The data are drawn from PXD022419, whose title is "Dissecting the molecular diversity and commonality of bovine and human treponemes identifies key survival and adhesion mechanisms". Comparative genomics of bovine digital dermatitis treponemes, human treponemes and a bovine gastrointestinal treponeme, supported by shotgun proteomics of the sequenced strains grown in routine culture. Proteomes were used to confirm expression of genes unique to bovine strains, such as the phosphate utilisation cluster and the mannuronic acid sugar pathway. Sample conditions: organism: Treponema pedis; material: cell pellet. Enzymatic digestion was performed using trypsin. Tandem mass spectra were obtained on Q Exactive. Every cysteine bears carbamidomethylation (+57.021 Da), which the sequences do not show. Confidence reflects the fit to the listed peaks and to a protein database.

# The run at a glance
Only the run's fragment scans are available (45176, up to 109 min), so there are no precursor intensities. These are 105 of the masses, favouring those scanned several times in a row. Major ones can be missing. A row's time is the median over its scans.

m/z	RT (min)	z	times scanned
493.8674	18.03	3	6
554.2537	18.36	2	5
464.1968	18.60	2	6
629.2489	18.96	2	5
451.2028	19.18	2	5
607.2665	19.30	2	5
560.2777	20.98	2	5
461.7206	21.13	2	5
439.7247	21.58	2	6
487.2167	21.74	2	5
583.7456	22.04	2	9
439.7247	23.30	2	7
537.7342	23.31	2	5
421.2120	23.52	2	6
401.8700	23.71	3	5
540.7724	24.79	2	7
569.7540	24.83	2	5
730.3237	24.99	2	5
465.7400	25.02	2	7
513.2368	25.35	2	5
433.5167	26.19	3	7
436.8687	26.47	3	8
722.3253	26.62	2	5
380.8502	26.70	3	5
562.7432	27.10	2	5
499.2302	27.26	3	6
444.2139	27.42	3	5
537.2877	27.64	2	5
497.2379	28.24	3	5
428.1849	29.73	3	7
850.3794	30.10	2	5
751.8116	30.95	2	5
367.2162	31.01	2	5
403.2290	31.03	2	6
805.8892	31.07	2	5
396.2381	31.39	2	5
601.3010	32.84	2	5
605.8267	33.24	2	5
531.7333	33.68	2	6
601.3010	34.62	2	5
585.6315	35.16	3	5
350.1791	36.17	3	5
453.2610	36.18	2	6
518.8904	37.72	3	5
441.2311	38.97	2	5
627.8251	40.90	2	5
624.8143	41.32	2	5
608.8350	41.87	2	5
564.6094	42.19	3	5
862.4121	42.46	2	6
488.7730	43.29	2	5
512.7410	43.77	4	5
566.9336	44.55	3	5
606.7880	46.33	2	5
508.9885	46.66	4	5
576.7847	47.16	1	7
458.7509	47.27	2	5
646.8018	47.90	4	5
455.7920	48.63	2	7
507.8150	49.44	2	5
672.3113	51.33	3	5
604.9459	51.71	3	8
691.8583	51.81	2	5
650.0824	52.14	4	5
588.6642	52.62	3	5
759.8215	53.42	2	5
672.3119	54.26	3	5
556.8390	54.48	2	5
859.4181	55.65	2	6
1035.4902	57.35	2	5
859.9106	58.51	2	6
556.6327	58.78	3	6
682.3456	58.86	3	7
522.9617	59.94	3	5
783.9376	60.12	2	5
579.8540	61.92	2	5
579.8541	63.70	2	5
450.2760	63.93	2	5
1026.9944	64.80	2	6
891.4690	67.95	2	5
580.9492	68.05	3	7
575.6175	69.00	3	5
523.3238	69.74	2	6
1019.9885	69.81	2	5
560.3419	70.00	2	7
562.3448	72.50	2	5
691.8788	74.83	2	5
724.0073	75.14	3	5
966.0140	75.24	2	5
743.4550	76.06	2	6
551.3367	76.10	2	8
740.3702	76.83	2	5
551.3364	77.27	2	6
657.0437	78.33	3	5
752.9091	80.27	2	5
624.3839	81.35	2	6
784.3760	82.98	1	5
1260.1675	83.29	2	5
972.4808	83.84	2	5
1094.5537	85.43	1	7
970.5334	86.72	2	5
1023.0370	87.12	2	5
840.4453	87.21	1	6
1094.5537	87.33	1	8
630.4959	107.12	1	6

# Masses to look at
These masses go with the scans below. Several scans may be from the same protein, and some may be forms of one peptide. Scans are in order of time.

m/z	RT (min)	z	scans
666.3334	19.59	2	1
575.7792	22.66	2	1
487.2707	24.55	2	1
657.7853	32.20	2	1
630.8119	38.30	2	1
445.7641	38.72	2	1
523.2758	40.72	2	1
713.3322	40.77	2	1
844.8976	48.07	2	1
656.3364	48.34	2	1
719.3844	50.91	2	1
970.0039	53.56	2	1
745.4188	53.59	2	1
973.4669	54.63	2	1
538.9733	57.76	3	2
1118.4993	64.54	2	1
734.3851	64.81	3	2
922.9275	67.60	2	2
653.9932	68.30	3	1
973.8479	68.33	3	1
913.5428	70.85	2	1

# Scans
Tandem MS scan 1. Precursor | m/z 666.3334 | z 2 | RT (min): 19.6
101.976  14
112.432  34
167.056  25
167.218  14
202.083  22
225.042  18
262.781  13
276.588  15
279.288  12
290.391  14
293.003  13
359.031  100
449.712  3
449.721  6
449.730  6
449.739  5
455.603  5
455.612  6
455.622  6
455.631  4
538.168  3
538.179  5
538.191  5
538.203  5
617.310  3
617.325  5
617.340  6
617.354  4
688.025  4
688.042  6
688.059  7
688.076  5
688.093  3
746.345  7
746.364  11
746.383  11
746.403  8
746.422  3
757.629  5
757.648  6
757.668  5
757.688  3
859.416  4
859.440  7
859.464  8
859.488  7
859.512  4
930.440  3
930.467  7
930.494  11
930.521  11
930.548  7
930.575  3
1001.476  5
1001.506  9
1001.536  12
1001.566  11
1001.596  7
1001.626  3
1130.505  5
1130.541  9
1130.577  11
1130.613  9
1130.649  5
Shortlist:
1) NSEAAIEEANRK, probability 90%
Protein: Uncharacterized protein (TPE_2770, S5ZRC1, Treponema pedis)
Identified fragments: 202.083 (b2); 617.340 (y5); 746.383 (y6); 859.464 (y7); 930.494 (y8); 1001.536 (y9); 1130.577 (y10)

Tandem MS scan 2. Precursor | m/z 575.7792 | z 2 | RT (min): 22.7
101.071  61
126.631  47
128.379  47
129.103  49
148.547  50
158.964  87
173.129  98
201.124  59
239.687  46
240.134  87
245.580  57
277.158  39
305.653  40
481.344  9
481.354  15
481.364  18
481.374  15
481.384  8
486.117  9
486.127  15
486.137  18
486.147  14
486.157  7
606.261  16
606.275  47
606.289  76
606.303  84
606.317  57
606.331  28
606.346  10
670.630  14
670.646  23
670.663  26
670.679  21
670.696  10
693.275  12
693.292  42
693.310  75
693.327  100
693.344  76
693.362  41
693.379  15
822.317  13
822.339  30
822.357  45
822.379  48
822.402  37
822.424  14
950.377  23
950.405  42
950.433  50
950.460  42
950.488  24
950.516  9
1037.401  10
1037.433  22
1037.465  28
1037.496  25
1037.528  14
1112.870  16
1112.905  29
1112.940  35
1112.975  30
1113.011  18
Shortlist:
1) LSGAESPNYGR, probability 99%
Protein: NeuB (TPE_0907, S5ZZ09, Treponema pedis)
Identified fragments: 173.129 (a2); 201.124 (b2); 240.134 (b3-H2O); 606.303 (y5); 693.327 (y6); 822.379 (y7); 950.433 (y9); 1037.465 (y10)

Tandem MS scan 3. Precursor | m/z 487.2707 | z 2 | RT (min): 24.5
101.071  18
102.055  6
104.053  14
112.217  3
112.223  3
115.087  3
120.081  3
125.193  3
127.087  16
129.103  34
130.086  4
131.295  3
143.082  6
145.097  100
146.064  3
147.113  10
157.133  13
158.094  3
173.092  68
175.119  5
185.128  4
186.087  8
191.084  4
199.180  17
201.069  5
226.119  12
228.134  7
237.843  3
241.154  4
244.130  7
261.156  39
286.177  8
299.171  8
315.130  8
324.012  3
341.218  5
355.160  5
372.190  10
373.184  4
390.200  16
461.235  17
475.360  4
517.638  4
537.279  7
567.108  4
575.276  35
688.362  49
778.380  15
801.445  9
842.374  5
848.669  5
Shortlist:
1) TAILNAENK, probability 99%
Protein: Uncharacterized protein (TPE_2770, S5ZRC1, Treponema pedis)
Identified fragments: 102.055 (imm(E)); 129.103 (y1-H2O); 130.086 (y1-NH3); 145.097 (a2); 147.113 (y1); 157.133 (internal AI-CO); 158.094 (internal NA-CO); 173.092 (b2); 185.128 (internal AI); 186.087 (internal NA); 228.134 (internal LN); 244.130 (y2-NH3); 261.156 (y2); 286.177 (b3); 299.171 (internal LNA); 315.130 (internal NAE); 341.218 (internal ILN); 372.190 (y3-H2O); 390.200 (y3); 461.235 (y4); 575.276 (y5); 688.362 (y6); 801.445 (y7)

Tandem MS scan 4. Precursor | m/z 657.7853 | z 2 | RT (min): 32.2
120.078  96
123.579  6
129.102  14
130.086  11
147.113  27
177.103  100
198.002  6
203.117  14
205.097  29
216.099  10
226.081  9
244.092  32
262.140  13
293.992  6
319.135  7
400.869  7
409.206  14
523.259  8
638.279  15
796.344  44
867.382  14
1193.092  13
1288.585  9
Shortlist:
1) GFNEASADNFDK, probability 99%
Protein: Peptidyl-prolyl cis-trans isomerase (TPE_0172, S5ZXD8, Treponema pedis)
Identified fragments: 129.102 (y1-H2O); 130.086 (y1-NH3); 147.113 (y1); 177.103 (a2); 205.097 (b2); 216.099 (internal NE-CO); 226.081 (internal NE-H2O); 244.092 (internal NE); 262.140 (y2); 319.135 (b3); 409.206 (y3); 523.259 (y4); 638.279 (y5); 796.344 (y7); 867.382 (y8)

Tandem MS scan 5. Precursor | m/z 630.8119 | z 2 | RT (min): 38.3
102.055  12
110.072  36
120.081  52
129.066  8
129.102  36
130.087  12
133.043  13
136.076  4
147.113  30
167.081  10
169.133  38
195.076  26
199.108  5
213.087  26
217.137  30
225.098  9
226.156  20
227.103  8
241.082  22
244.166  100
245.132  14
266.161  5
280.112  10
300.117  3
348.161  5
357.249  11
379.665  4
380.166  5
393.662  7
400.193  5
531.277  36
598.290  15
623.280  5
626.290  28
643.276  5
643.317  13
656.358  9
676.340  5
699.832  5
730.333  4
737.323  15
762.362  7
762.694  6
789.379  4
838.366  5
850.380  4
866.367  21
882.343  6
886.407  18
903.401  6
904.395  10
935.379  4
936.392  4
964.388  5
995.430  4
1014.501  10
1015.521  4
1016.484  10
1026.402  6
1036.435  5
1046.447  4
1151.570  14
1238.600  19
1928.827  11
Shortlist:
1) LMLDAADPASEK, probability 90%
Protein: Uncharacterized protein (TPE_2770, S5ZRC1, Treponema pedis)
Identified fragments: 102.055 (imm(E)); 129.102 (y1-H2O); 130.087 (y1-NH3); 147.113 (y1); 217.137 (a2); 245.132 (b2); 531.277 (y5); 730.333 (b7); 903.401 (y9); 1016.484 (y10)

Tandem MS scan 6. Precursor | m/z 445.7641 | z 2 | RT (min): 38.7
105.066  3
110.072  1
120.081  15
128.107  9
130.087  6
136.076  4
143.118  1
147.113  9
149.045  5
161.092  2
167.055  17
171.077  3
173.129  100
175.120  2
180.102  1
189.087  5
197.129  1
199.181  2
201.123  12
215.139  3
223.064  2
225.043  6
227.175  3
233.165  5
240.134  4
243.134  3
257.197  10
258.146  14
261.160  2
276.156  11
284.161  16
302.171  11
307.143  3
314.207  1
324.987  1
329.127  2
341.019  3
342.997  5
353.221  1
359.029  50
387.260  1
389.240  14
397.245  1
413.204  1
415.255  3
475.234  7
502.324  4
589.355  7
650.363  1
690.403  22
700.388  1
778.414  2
Shortlist:
1) SITSILEK, probability 99%
Protein: Uncharacterized protein (TPE_2770, S5ZRC1, Treponema pedis)
Identified fragments: 130.087 (y1-NH3); 147.113 (y1); 161.092 (internal TS-CO); 171.077 (internal TS-H2O); 173.129 (a2); 189.087 (internal TS); 197.129 (internal IT-H2O); 199.181 (internal IL-CO); 201.123 (b2); 215.139 (internal IT); 227.175 (internal IL); 243.134 (internal LE); 258.146 (y2-H2O); 276.156 (y2); 284.161 (b3-H2O); 302.171 (b3); 314.207 (internal SIL); 389.240 (y3); 415.255 (internal ITSI); 502.324 (y4); 589.355 (y5); 690.403 (y6)

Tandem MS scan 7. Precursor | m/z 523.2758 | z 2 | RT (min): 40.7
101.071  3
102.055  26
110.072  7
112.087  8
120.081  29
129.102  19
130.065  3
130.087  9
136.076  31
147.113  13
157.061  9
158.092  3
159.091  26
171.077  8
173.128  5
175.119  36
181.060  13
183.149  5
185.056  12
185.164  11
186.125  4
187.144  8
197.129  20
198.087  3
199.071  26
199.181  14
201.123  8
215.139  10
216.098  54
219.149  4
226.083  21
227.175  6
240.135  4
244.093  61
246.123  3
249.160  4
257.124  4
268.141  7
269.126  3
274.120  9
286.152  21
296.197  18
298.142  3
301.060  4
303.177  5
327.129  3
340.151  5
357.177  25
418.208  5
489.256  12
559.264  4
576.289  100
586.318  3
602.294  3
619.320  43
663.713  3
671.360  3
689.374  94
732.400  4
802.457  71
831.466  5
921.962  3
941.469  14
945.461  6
Shortlist:
1) NELISWQR, probability 99%
Protein: Uncharacterized protein (TPE_2770, S5ZRC1, Treponema pedis)
Identified fragments: 101.071 (imm(Q)); 102.055 (imm(E)); 112.087 (imm(R-NH3)); 158.092 (y1-NH3); 159.091 (imm(W)); 173.128 (internal IS-CO); 175.119 (y1); 199.181 (internal LI-CO); 201.123 (internal IS); 216.098 (a2); 226.083 (b2-H2O); 227.175 (internal LI); 244.093 (b2); 246.123 (internal SW-CO); 274.120 (internal SW); 286.152 (y2-NH3); 303.177 (y2); 340.151 (b3-NH3); 357.177 (b3); 489.256 (y3); 559.264 (y4-NH3); 576.289 (y4); 671.360 (y5-H2O); 689.374 (y5); 802.457 (y6)

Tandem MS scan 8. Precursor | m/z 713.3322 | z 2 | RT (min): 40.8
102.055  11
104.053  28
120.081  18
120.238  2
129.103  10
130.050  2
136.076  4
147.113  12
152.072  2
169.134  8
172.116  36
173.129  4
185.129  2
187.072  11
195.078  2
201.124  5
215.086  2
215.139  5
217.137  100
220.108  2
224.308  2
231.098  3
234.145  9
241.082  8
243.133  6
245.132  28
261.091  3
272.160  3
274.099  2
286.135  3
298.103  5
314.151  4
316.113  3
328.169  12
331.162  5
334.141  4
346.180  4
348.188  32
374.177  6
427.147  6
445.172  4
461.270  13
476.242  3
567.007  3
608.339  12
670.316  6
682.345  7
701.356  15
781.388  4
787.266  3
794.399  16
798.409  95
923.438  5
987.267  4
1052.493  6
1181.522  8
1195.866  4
Shortlist:
1) MLEEEGEFINSK, probability 99%
Protein: Uncharacterized protein (TPE_2770, S5ZRC1, Treponema pedis)
Identified fragments: 102.055 (imm(E)); 104.053 (imm(M)); 120.081 (imm(F)); 129.103 (y1-H2O); 147.113 (y1); 187.072 (internal EG); 215.139 (internal LE-CO); 217.137 (a2); 234.145 (y2); 243.133 (internal LE); 245.132 (b2); 298.103 (internal EEG-H2O); 316.113 (internal EEG); 331.162 (y3-NH3); 334.141 (internal GEF); 346.180 (a3); 348.188 (y3); 374.177 (b3); 461.270 (y4); 608.339 (y5); 794.399 (y7); 923.438 (y8); 1052.493 (y9); 1181.522 (y10)

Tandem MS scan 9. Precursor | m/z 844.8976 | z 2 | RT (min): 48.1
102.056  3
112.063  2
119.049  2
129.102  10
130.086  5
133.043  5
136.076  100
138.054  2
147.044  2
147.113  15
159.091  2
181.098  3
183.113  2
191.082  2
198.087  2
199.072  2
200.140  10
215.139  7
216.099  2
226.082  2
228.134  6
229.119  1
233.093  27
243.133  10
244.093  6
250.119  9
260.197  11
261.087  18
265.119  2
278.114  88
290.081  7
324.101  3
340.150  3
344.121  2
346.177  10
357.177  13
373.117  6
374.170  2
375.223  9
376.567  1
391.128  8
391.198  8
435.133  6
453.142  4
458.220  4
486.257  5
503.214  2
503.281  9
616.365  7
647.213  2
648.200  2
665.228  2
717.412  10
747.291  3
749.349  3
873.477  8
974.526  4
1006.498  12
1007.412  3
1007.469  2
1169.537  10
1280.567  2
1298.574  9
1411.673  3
Shortlist:
1) YNIEYCETLQDIK, probability 99%
Protein: Uncharacterized protein (TPE_2770, S5ZRC1, Treponema pedis)
Identified fragments: 102.056 (imm(E)); 129.102 (y1-H2O); 130.086 (y1-NH3); 133.043 (imm(C(cam))); 136.076 (imm(Y)); 147.113 (y1); 200.140 (internal NI-CO); 215.139 (internal TL); 216.099 (internal QD-CO); 228.134 (internal NI); 229.119 (internal DI); 243.133 (internal IE); 244.093 (internal QD); 250.119 (a2); 260.197 (y2); 261.087 (b2-NH3); 278.114 (b2); 290.081 (internal CE); 324.101 (internal YC); 357.177 (internal NIE); 373.117 (internal CET-H2O); 374.170 (b3-NH3); 375.223 (y3); 391.128 (internal CET); 391.198 (b3); 435.133 (internal EYC-H2O); 453.142 (internal EYC); 486.257 (y4-NH3); 503.214 (b4-NH3); 503.281 (y4); 616.365 (y5); 717.412 (y6); 1006.498 (y8); 1169.537 (y9); 1280.567 (y10-H2O); 1411.673 (y11)

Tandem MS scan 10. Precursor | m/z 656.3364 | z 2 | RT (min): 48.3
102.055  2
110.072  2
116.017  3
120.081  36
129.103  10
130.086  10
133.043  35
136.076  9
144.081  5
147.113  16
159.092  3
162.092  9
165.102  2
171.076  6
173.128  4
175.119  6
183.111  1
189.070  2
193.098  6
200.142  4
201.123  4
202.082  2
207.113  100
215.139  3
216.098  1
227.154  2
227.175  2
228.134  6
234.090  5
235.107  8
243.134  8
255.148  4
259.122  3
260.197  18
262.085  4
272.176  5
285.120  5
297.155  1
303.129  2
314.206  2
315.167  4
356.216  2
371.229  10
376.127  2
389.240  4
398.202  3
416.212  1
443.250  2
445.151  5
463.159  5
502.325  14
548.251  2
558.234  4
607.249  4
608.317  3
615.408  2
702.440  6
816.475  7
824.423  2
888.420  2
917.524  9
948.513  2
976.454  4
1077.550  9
Shortlist:
1) SFCTNSILEIK, probability 99%
Protein: Uncharacterized protein (TPE_2770, S5ZRC1, Treponema pedis)
Identified fragments: 102.055 (imm(E)); 120.081 (imm(F)); 129.103 (y1-H2O); 130.086 (y1-NH3); 133.043 (imm(C(cam))); 147.113 (y1); 173.128 (internal SI-CO); 183.111 (internal SI-H2O); 201.123 (internal SI); 202.082 (internal NS); 207.113 (a2); 215.139 (internal LE-CO); 216.098 (internal TN); 227.175 (internal IL); 234.090 (internal CT-CO); 235.107 (b2); 243.134 (internal LE); 260.197 (y2); 262.085 (internal CT); 285.120 (internal TNS-H2O); 297.155 (internal NSI-H2O); 303.129 (internal TNS); 314.206 (internal SIL); 315.167 (internal NSI); 356.216 (internal ILE); 371.229 (y3-H2O); 376.127 (internal CTN); 389.240 (y3); 416.212 (internal TNSI); 443.250 (internal SILE); 463.159 (internal CTNS); 502.325 (y4); 615.408 (y5); 702.440 (y6); 816.475 (y7); 917.524 (y8); 1077.550 (y9)

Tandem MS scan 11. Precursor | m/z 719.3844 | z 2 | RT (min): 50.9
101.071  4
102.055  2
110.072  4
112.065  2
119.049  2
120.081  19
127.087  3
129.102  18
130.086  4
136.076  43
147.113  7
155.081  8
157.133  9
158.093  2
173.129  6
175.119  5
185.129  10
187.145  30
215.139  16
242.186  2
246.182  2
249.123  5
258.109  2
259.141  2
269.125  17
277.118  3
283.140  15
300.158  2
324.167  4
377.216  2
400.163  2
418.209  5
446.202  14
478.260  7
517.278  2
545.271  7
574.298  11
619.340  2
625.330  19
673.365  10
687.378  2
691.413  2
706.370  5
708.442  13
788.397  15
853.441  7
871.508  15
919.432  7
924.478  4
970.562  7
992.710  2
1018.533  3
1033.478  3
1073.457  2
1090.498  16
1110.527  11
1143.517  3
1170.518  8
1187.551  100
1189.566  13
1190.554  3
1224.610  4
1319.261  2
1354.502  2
Shortlist:
1) TLIDAAFSSGASAVK, probability 99%
Protein: NeuB (TPE_0907, S5ZZ09, Treponema pedis)
Identified fragments: 120.081 (imm(F)); 129.102 (y1-H2O); 130.086 (y1-NH3); 147.113 (y1); 187.145 (a2); 215.139 (b2); 246.182 (y2); 619.340 (y7); 706.370 (y8); 853.441 (y9); 924.478 (y10)
Likely interfering peptide: IAIKPGQYVPGNMYFTTTR, charge 3, m/z 719.71; its peaks: 175.119 (y1); 185.129 (b2); 377.216 (y3); 478.260 (y4); 625.330 (y5); 708.442 (b7); 788.397 (y6); 871.508 (b8); 919.432 (y7); 1033.478 (y8); 1090.498 (y9); 1187.551 (y10)

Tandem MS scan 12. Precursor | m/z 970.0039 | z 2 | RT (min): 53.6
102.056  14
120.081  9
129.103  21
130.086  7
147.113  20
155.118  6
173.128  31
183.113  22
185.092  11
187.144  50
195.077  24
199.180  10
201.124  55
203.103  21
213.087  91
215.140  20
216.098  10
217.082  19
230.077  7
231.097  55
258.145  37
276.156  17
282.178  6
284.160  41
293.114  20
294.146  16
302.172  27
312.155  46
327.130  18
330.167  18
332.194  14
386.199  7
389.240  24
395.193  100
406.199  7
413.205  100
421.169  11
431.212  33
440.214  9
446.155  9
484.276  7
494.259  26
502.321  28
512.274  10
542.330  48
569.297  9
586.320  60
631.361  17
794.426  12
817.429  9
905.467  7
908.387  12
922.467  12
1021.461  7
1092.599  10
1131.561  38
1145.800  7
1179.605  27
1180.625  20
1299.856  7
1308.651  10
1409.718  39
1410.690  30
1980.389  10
Shortlist:
1) ETVTVTESGLQYEILEK, probability 99%
Protein: Peptidyl-prolyl cis-trans isomerase (TPE_0172, S5ZXD8, Treponema pedis)
Identified fragments: 102.056 (a1); 129.103 (y1-H2O); 130.086 (y1-NH3); 147.113 (y1); 173.128 (internal TV-CO); 183.113 (internal TV-H2O); 201.124 (internal TV); 203.103 (a2); 213.087 (b2-H2O); 217.082 (internal ES); 231.097 (b2); 258.145 (y2-H2O); 276.156 (y2); 293.114 (internal YE); 302.172 (a3); 312.155 (b3-H2O); 330.167 (b3); 389.240 (y3); 406.199 (internal YEI); 413.205 (b4-H2O); 421.169 (internal QYE); 431.212 (b4); 502.321 (y4); 512.274 (b5-H2O); 631.361 (y5); 794.426 (y6); 905.467 (y16(2+)); 1092.599 (y9); 1179.605 (y10); 1308.651 (b12); 1409.718 (y12)

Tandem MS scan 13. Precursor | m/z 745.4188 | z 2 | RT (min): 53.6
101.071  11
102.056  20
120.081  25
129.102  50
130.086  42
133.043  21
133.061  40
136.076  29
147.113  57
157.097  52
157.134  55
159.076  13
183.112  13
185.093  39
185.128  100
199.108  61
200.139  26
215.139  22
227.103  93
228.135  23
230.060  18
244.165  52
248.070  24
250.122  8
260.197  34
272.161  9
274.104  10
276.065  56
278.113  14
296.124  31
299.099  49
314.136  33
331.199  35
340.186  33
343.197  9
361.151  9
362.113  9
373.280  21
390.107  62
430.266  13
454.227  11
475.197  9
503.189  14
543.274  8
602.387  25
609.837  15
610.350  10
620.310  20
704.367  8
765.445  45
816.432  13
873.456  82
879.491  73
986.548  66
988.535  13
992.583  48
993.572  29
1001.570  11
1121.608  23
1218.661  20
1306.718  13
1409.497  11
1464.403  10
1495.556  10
Shortlist:
1) IASPELNYTQLLK, probability 99%
Protein: NeuB (TPE_0907, S5ZZ09, Treponema pedis)
Identified fragments: 101.071 (imm(Q)); 102.056 (imm(E)); 129.102 (y1-H2O); 130.086 (y1-NH3); 136.076 (imm(Y)); 147.113 (y1); 157.134 (a2); 185.128 (b2); 244.165 (a3); 260.197 (y2); 272.161 (b3); 296.124 (internal SPE-H2O); 314.136 (internal SPE); 340.186 (internal PEL); 343.197 (internal TQL); 373.280 (y3); 454.227 (internal PELN); 602.387 (y5); 609.837 (y10(2+)); 765.445 (y6); 879.491 (y7); 992.583 (y8); 1121.608 (y9); 1218.661 (y10)

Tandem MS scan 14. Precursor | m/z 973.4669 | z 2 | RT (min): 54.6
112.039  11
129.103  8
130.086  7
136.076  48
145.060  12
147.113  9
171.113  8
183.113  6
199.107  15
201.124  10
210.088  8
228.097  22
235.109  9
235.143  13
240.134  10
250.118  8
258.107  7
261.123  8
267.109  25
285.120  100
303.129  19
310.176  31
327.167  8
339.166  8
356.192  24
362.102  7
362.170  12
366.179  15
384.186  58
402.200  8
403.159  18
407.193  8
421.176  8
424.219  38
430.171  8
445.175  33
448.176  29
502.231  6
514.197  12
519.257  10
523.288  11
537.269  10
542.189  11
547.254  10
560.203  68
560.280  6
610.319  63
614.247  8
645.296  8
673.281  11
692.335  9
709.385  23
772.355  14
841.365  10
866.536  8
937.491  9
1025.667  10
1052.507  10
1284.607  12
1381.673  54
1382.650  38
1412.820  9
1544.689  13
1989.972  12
Shortlist:
1) GSGTVYPTMDDIVSVNYK, probability 99%
Protein: Peptidyl-prolyl cis-trans isomerase (TPE_0172, S5ZXD8, Treponema pedis)
Identified fragments: 129.103 (y1-H2O); 130.086 (y1-NH3); 136.076 (imm(Y)); 145.060 (b2); 147.113 (y1); 171.113 (internal PT-CO); 183.113 (internal TV-H2O); 199.107 (internal PT); 201.124 (internal TV); 261.123 (internal YP); 285.120 (b4-H2O); 303.129 (b4); 310.176 (y2); 362.102 (internal MDD); 362.170 (internal YPT); 384.186 (b5-H2O); 402.200 (b5); 407.193 (y3-NH3); 424.219 (y3); 445.175 (internal PTMD); 523.288 (y4); 547.254 (b6-H2O); 560.203 (internal PTMDD); 610.319 (y5); 673.281 (internal PTMDDI); 709.385 (y6); 937.491 (y8); 1052.507 (y9); 1284.607 (y11); 1381.673 (y12)

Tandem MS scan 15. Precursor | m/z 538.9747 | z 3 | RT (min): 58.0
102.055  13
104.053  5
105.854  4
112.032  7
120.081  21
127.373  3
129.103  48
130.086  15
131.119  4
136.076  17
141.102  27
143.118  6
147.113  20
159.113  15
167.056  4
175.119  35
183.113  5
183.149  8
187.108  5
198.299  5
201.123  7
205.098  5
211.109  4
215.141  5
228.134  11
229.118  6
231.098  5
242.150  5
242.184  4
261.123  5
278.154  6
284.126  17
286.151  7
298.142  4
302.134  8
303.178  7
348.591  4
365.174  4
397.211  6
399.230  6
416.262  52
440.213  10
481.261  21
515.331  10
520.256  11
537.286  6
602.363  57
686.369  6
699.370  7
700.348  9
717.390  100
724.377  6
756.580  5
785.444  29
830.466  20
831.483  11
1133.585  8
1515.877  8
Shortlist:
1) IKELDSVIDSVLQR, probability 98%
Protein: Uncharacterized protein (TPE_2770, S5ZRC1, Treponema pedis)
Identified fragments: 102.055 (imm(E)); 159.113 (internal SV-CO); 175.119 (y1); 187.108 (internal SV); 201.123 (internal LD-CO); 229.118 (internal LD); 242.150 (internal LQ); 242.184 (b2); 284.126 (internal DSV-H2O); 286.151 (y2-NH3); 302.134 (internal DSV); 303.178 (y2); 416.262 (y3); 515.331 (y4); 602.363 (y5); 686.369 (b6); 717.390 (y6); 785.444 (b7); 830.466 (y7)

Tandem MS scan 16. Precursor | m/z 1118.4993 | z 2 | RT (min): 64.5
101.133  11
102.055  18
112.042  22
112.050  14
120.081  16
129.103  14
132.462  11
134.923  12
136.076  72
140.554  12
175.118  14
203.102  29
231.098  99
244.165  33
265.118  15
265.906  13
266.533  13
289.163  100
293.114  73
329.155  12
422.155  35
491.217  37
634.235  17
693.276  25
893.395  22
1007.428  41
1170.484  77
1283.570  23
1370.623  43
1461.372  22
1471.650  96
Shortlist:
1) TEYEELTSLYNSLSDSDNR, probability 99%
Protein: Uncharacterized protein (TPE_2770, S5ZRC1, Treponema pedis)
Identified fragments: 102.055 (imm(E)); 136.076 (imm(Y)); 175.118 (y1); 203.102 (a2); 231.098 (b2); 265.118 (internal EY-CO); 289.163 (y2); 293.114 (internal EY); 422.155 (internal EYE); 491.217 (y4); 634.235 (b5-H2O); 693.276 (y6); 893.395 (y8); 1007.428 (y9); 1170.484 (y10); 1283.570 (y11); 1370.623 (y12); 1471.650 (y13)

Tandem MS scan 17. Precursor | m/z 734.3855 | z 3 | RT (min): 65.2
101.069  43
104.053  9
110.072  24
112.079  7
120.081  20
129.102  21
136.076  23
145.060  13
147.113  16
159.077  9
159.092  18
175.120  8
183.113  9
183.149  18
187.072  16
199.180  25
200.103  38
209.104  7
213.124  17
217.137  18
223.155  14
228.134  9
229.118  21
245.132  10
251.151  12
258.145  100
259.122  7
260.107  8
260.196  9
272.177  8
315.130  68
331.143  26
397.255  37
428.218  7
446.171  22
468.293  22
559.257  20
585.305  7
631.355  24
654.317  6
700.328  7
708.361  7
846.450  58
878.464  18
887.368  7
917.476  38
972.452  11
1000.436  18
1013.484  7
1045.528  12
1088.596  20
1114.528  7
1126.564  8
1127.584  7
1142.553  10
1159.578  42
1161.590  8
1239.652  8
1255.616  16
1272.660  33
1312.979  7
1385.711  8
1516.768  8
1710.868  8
Shortlist:
1) SGLLDAQMILNQASQYAHIK, probability 99%
Protein: Peptidyl-prolyl cis-trans isomerase (TPE_0172, S5ZXD8, Treponema pedis)
Identified fragments: 101.069 (imm(Q)); 104.053 (imm(M)); 110.072 (imm(H)); 129.102 (y1-H2O); 136.076 (imm(Y)); 145.060 (b2); 147.113 (y1); 159.077 (internal AS); 187.072 (internal DA); 200.103 (internal AQ); 209.104 (internal AH); 217.137 (internal MI-CO); 223.155 (internal HI-CO); 228.134 (internal LN); 229.118 (internal LD); 245.132 (internal MI); 251.151 (internal HI); 258.145 (b3); 260.107 (internal QM); 260.196 (y2); 315.130 (internal DAQ); 331.143 (internal AQM); 397.255 (y3); 446.171 (internal DAQM); 468.293 (y4); 631.355 (y5); 846.450 (y7); 917.476 (y8); 1045.528 (y9); 1142.553 (y10-NH3); 1159.578 (y10); 1272.660 (y11); 1516.768 (y13)

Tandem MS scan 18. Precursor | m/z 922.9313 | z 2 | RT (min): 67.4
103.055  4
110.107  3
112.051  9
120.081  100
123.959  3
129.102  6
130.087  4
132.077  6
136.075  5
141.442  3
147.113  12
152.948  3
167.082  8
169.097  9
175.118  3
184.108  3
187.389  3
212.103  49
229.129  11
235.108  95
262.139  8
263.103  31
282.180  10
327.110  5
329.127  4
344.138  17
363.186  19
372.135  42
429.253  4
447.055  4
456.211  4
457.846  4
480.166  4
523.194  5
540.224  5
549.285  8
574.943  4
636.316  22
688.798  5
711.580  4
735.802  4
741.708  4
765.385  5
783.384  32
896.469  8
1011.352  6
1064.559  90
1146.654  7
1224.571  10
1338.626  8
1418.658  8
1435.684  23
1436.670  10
Shortlist:
1) DFFPNCPALFSSVTDK, probability 99%
Protein: Uncharacterized protein (TPE_2770, S5ZRC1, Treponema pedis)
Identified fragments: 120.081 (imm(F)); 129.102 (y1-H2O); 130.087 (y1-NH3); 147.113 (y1); 169.097 (internal PA); 184.108 (internal PN-CO); 212.103 (internal PN); 235.108 (a2); 262.139 (y2); 263.103 (b2); 282.180 (internal PAL); 329.127 (internal CPA); 363.186 (y3); 540.224 (internal PNCPA); 549.285 (y5); 636.316 (y6); 783.384 (y7); 896.469 (y8); 1064.559 (y10); 1338.626 (y12); 1418.658 (y13-NH3); 1435.684 (y13)

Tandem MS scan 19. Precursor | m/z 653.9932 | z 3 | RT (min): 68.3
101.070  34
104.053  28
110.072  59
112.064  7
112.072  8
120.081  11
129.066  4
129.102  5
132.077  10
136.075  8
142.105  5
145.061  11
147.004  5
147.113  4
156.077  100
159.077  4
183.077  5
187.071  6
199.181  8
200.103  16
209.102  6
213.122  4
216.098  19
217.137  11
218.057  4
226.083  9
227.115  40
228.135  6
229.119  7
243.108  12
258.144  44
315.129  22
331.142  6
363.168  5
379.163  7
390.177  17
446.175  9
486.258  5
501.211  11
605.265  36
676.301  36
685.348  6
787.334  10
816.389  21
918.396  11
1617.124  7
Against scan 17, the neutral mass is about 241.18 Da lighter. The peaks in common include that scan's b2 and b3. Shifted by that mass: scan 17's y3 to 156.077 (y1 here), y4 to 227.115 (y2 here), y5 to 390.177 (y3 here), y7 to 605.265 (y5 here), y8 to 676.301 (y6 here).
Shortlist:
1) SGLLDAQMILNQASQYAH, probability 99%
Protein: Peptidyl-prolyl cis-trans isomerase (TPE_0172, S5ZXD8, Treponema pedis)
Identified fragments: 101.070 (imm(Q)); 104.053 (imm(M)); 110.072 (imm(H)); 136.075 (imm(Y)); 145.061 (b2); 156.077 (y1); 159.077 (internal AS); 187.071 (internal DA); 200.103 (internal AQ); 209.102 (y2-H2O); 216.098 (internal SQ); 227.115 (y2); 228.135 (internal LN); 229.119 (internal LD); 243.108 (internal NQ); 258.144 (b3); 315.129 (internal DAQ); 331.142 (internal AQM); 379.163 (internal SQY); 390.177 (y3); 486.258 (b5); 501.211 (y4-NH3); 605.265 (y5); 676.301 (y6); 685.348 (b7); 787.334 (y7-NH3); 816.389 (b8); 918.396 (y8)

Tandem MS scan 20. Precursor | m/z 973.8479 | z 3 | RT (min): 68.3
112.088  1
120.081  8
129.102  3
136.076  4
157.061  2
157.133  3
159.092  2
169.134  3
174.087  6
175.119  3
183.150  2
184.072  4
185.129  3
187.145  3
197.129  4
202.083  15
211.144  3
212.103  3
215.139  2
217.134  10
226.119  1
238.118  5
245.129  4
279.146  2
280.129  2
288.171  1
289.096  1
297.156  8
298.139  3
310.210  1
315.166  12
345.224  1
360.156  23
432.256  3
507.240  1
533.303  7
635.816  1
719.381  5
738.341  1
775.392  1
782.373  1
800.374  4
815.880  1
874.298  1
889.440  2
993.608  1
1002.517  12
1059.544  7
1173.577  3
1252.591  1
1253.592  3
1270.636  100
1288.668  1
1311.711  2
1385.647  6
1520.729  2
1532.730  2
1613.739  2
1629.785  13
Shortlist: no confident match
Part of the spectrum fits: NSLPFDPNGPWWTSGLR, charge 2, m/z 972.47; its peaks: 175.119 (y1); 202.083 (b2); 315.166 (b3); 345.224 (y3); 432.256 (y4); 533.303 (y5); 719.381 (y6); 1002.517 (y8); 1059.544 (y9); 1173.577 (y10); 1270.636 (y11); 1532.730 (y13); 1629.785 (y14)

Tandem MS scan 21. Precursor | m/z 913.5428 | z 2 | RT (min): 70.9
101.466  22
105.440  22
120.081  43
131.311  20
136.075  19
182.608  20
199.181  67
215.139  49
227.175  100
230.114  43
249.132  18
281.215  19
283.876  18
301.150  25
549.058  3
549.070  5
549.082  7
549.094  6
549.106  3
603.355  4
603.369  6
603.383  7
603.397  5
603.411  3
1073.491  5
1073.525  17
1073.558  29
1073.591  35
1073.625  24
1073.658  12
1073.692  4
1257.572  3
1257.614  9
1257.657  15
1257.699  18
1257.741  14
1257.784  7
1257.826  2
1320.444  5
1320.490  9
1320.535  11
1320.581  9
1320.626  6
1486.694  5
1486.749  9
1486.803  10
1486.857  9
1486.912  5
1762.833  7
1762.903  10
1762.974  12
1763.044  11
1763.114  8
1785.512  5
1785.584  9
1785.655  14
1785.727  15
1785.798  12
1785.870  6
Shortlist: unknown

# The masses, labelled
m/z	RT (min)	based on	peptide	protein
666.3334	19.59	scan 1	NSEAAIEEANRK	Uncharacterized protein (S5ZRC1)
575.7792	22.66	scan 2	LSGAESPNYGR	NeuB (S5ZZ09)
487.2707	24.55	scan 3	TAILNAENK	Uncharacterized protein (S5ZRC1)
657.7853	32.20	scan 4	GFNEASADNFDK	Peptidyl-prolyl cis-trans isomerase (S5ZXD8)
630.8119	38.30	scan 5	LMLDAADPASEK	Uncharacterized protein (S5ZRC1)
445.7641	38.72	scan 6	SITSILEK	Uncharacterized protein (S5ZRC1)
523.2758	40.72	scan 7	NELISWQR	Uncharacterized protein (S5ZRC1)
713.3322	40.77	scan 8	MLEEEGEFINSK	Uncharacterized protein (S5ZRC1)
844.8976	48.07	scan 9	YNIEYCETLQDIK	Uncharacterized protein (S5ZRC1)
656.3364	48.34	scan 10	SFCTNSILEIK	Uncharacterized protein (S5ZRC1)
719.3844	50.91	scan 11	TLIDAAFSSGASAVK	NeuB (S5ZZ09)
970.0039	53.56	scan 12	ETVTVTESGLQYEILEK	Peptidyl-prolyl cis-trans isomerase (S5ZXD8)
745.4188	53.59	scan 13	IASPELNYTQLLK	NeuB (S5ZZ09)
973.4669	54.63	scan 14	GSGTVYPTMDDIVSVNYK	Peptidyl-prolyl cis-trans isomerase (S5ZXD8)
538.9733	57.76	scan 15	IKELDSVIDSVLQR	Uncharacterized protein (S5ZRC1)
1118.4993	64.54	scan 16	TEYEELTSLYNSLSDSDNR	Uncharacterized protein (S5ZRC1)
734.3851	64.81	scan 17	SGLLDAQMILNQASQYAHIK	Peptidyl-prolyl cis-trans isomerase (S5ZXD8)
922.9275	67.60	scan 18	DFFPNCPALFSSVTDK	Uncharacterized protein (S5ZRC1)
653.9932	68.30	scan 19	SGLLDAQMILNQASQYAH	Peptidyl-prolyl cis-trans isomerase (S5ZXD8)
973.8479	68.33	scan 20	unlabelled	-
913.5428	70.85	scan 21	unlabelled	-

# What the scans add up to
- Scans 1, 3, 5, 6, 7, 8, 9, 10, 15, 16 and 18: 11 peptides of Uncharacterized protein (TPE_2770, S5ZRC1, Treponema pedis). These scans cover residues 24-35, 41-48, 54-64, 105-120, 170-177, 203-221, 224-235, 256-269, 316-328, 343-354 and 360-368 of its 397 residues.
- Scans 2, 11 and 13: 3 peptides of NeuB (TPE_0907, S5ZZ09, Treponema pedis). These scans cover residues 45-59, 136-148 and 308-318 of its 385 residues.
- Scans 4, 12, 14, 17 and 19: 5 peptides of Peptidyl-prolyl cis-trans isomerase (TPE_0172, S5ZXD8, Treponema pedis). These scans cover residues 129-160 and 180-214 of its 305 residues.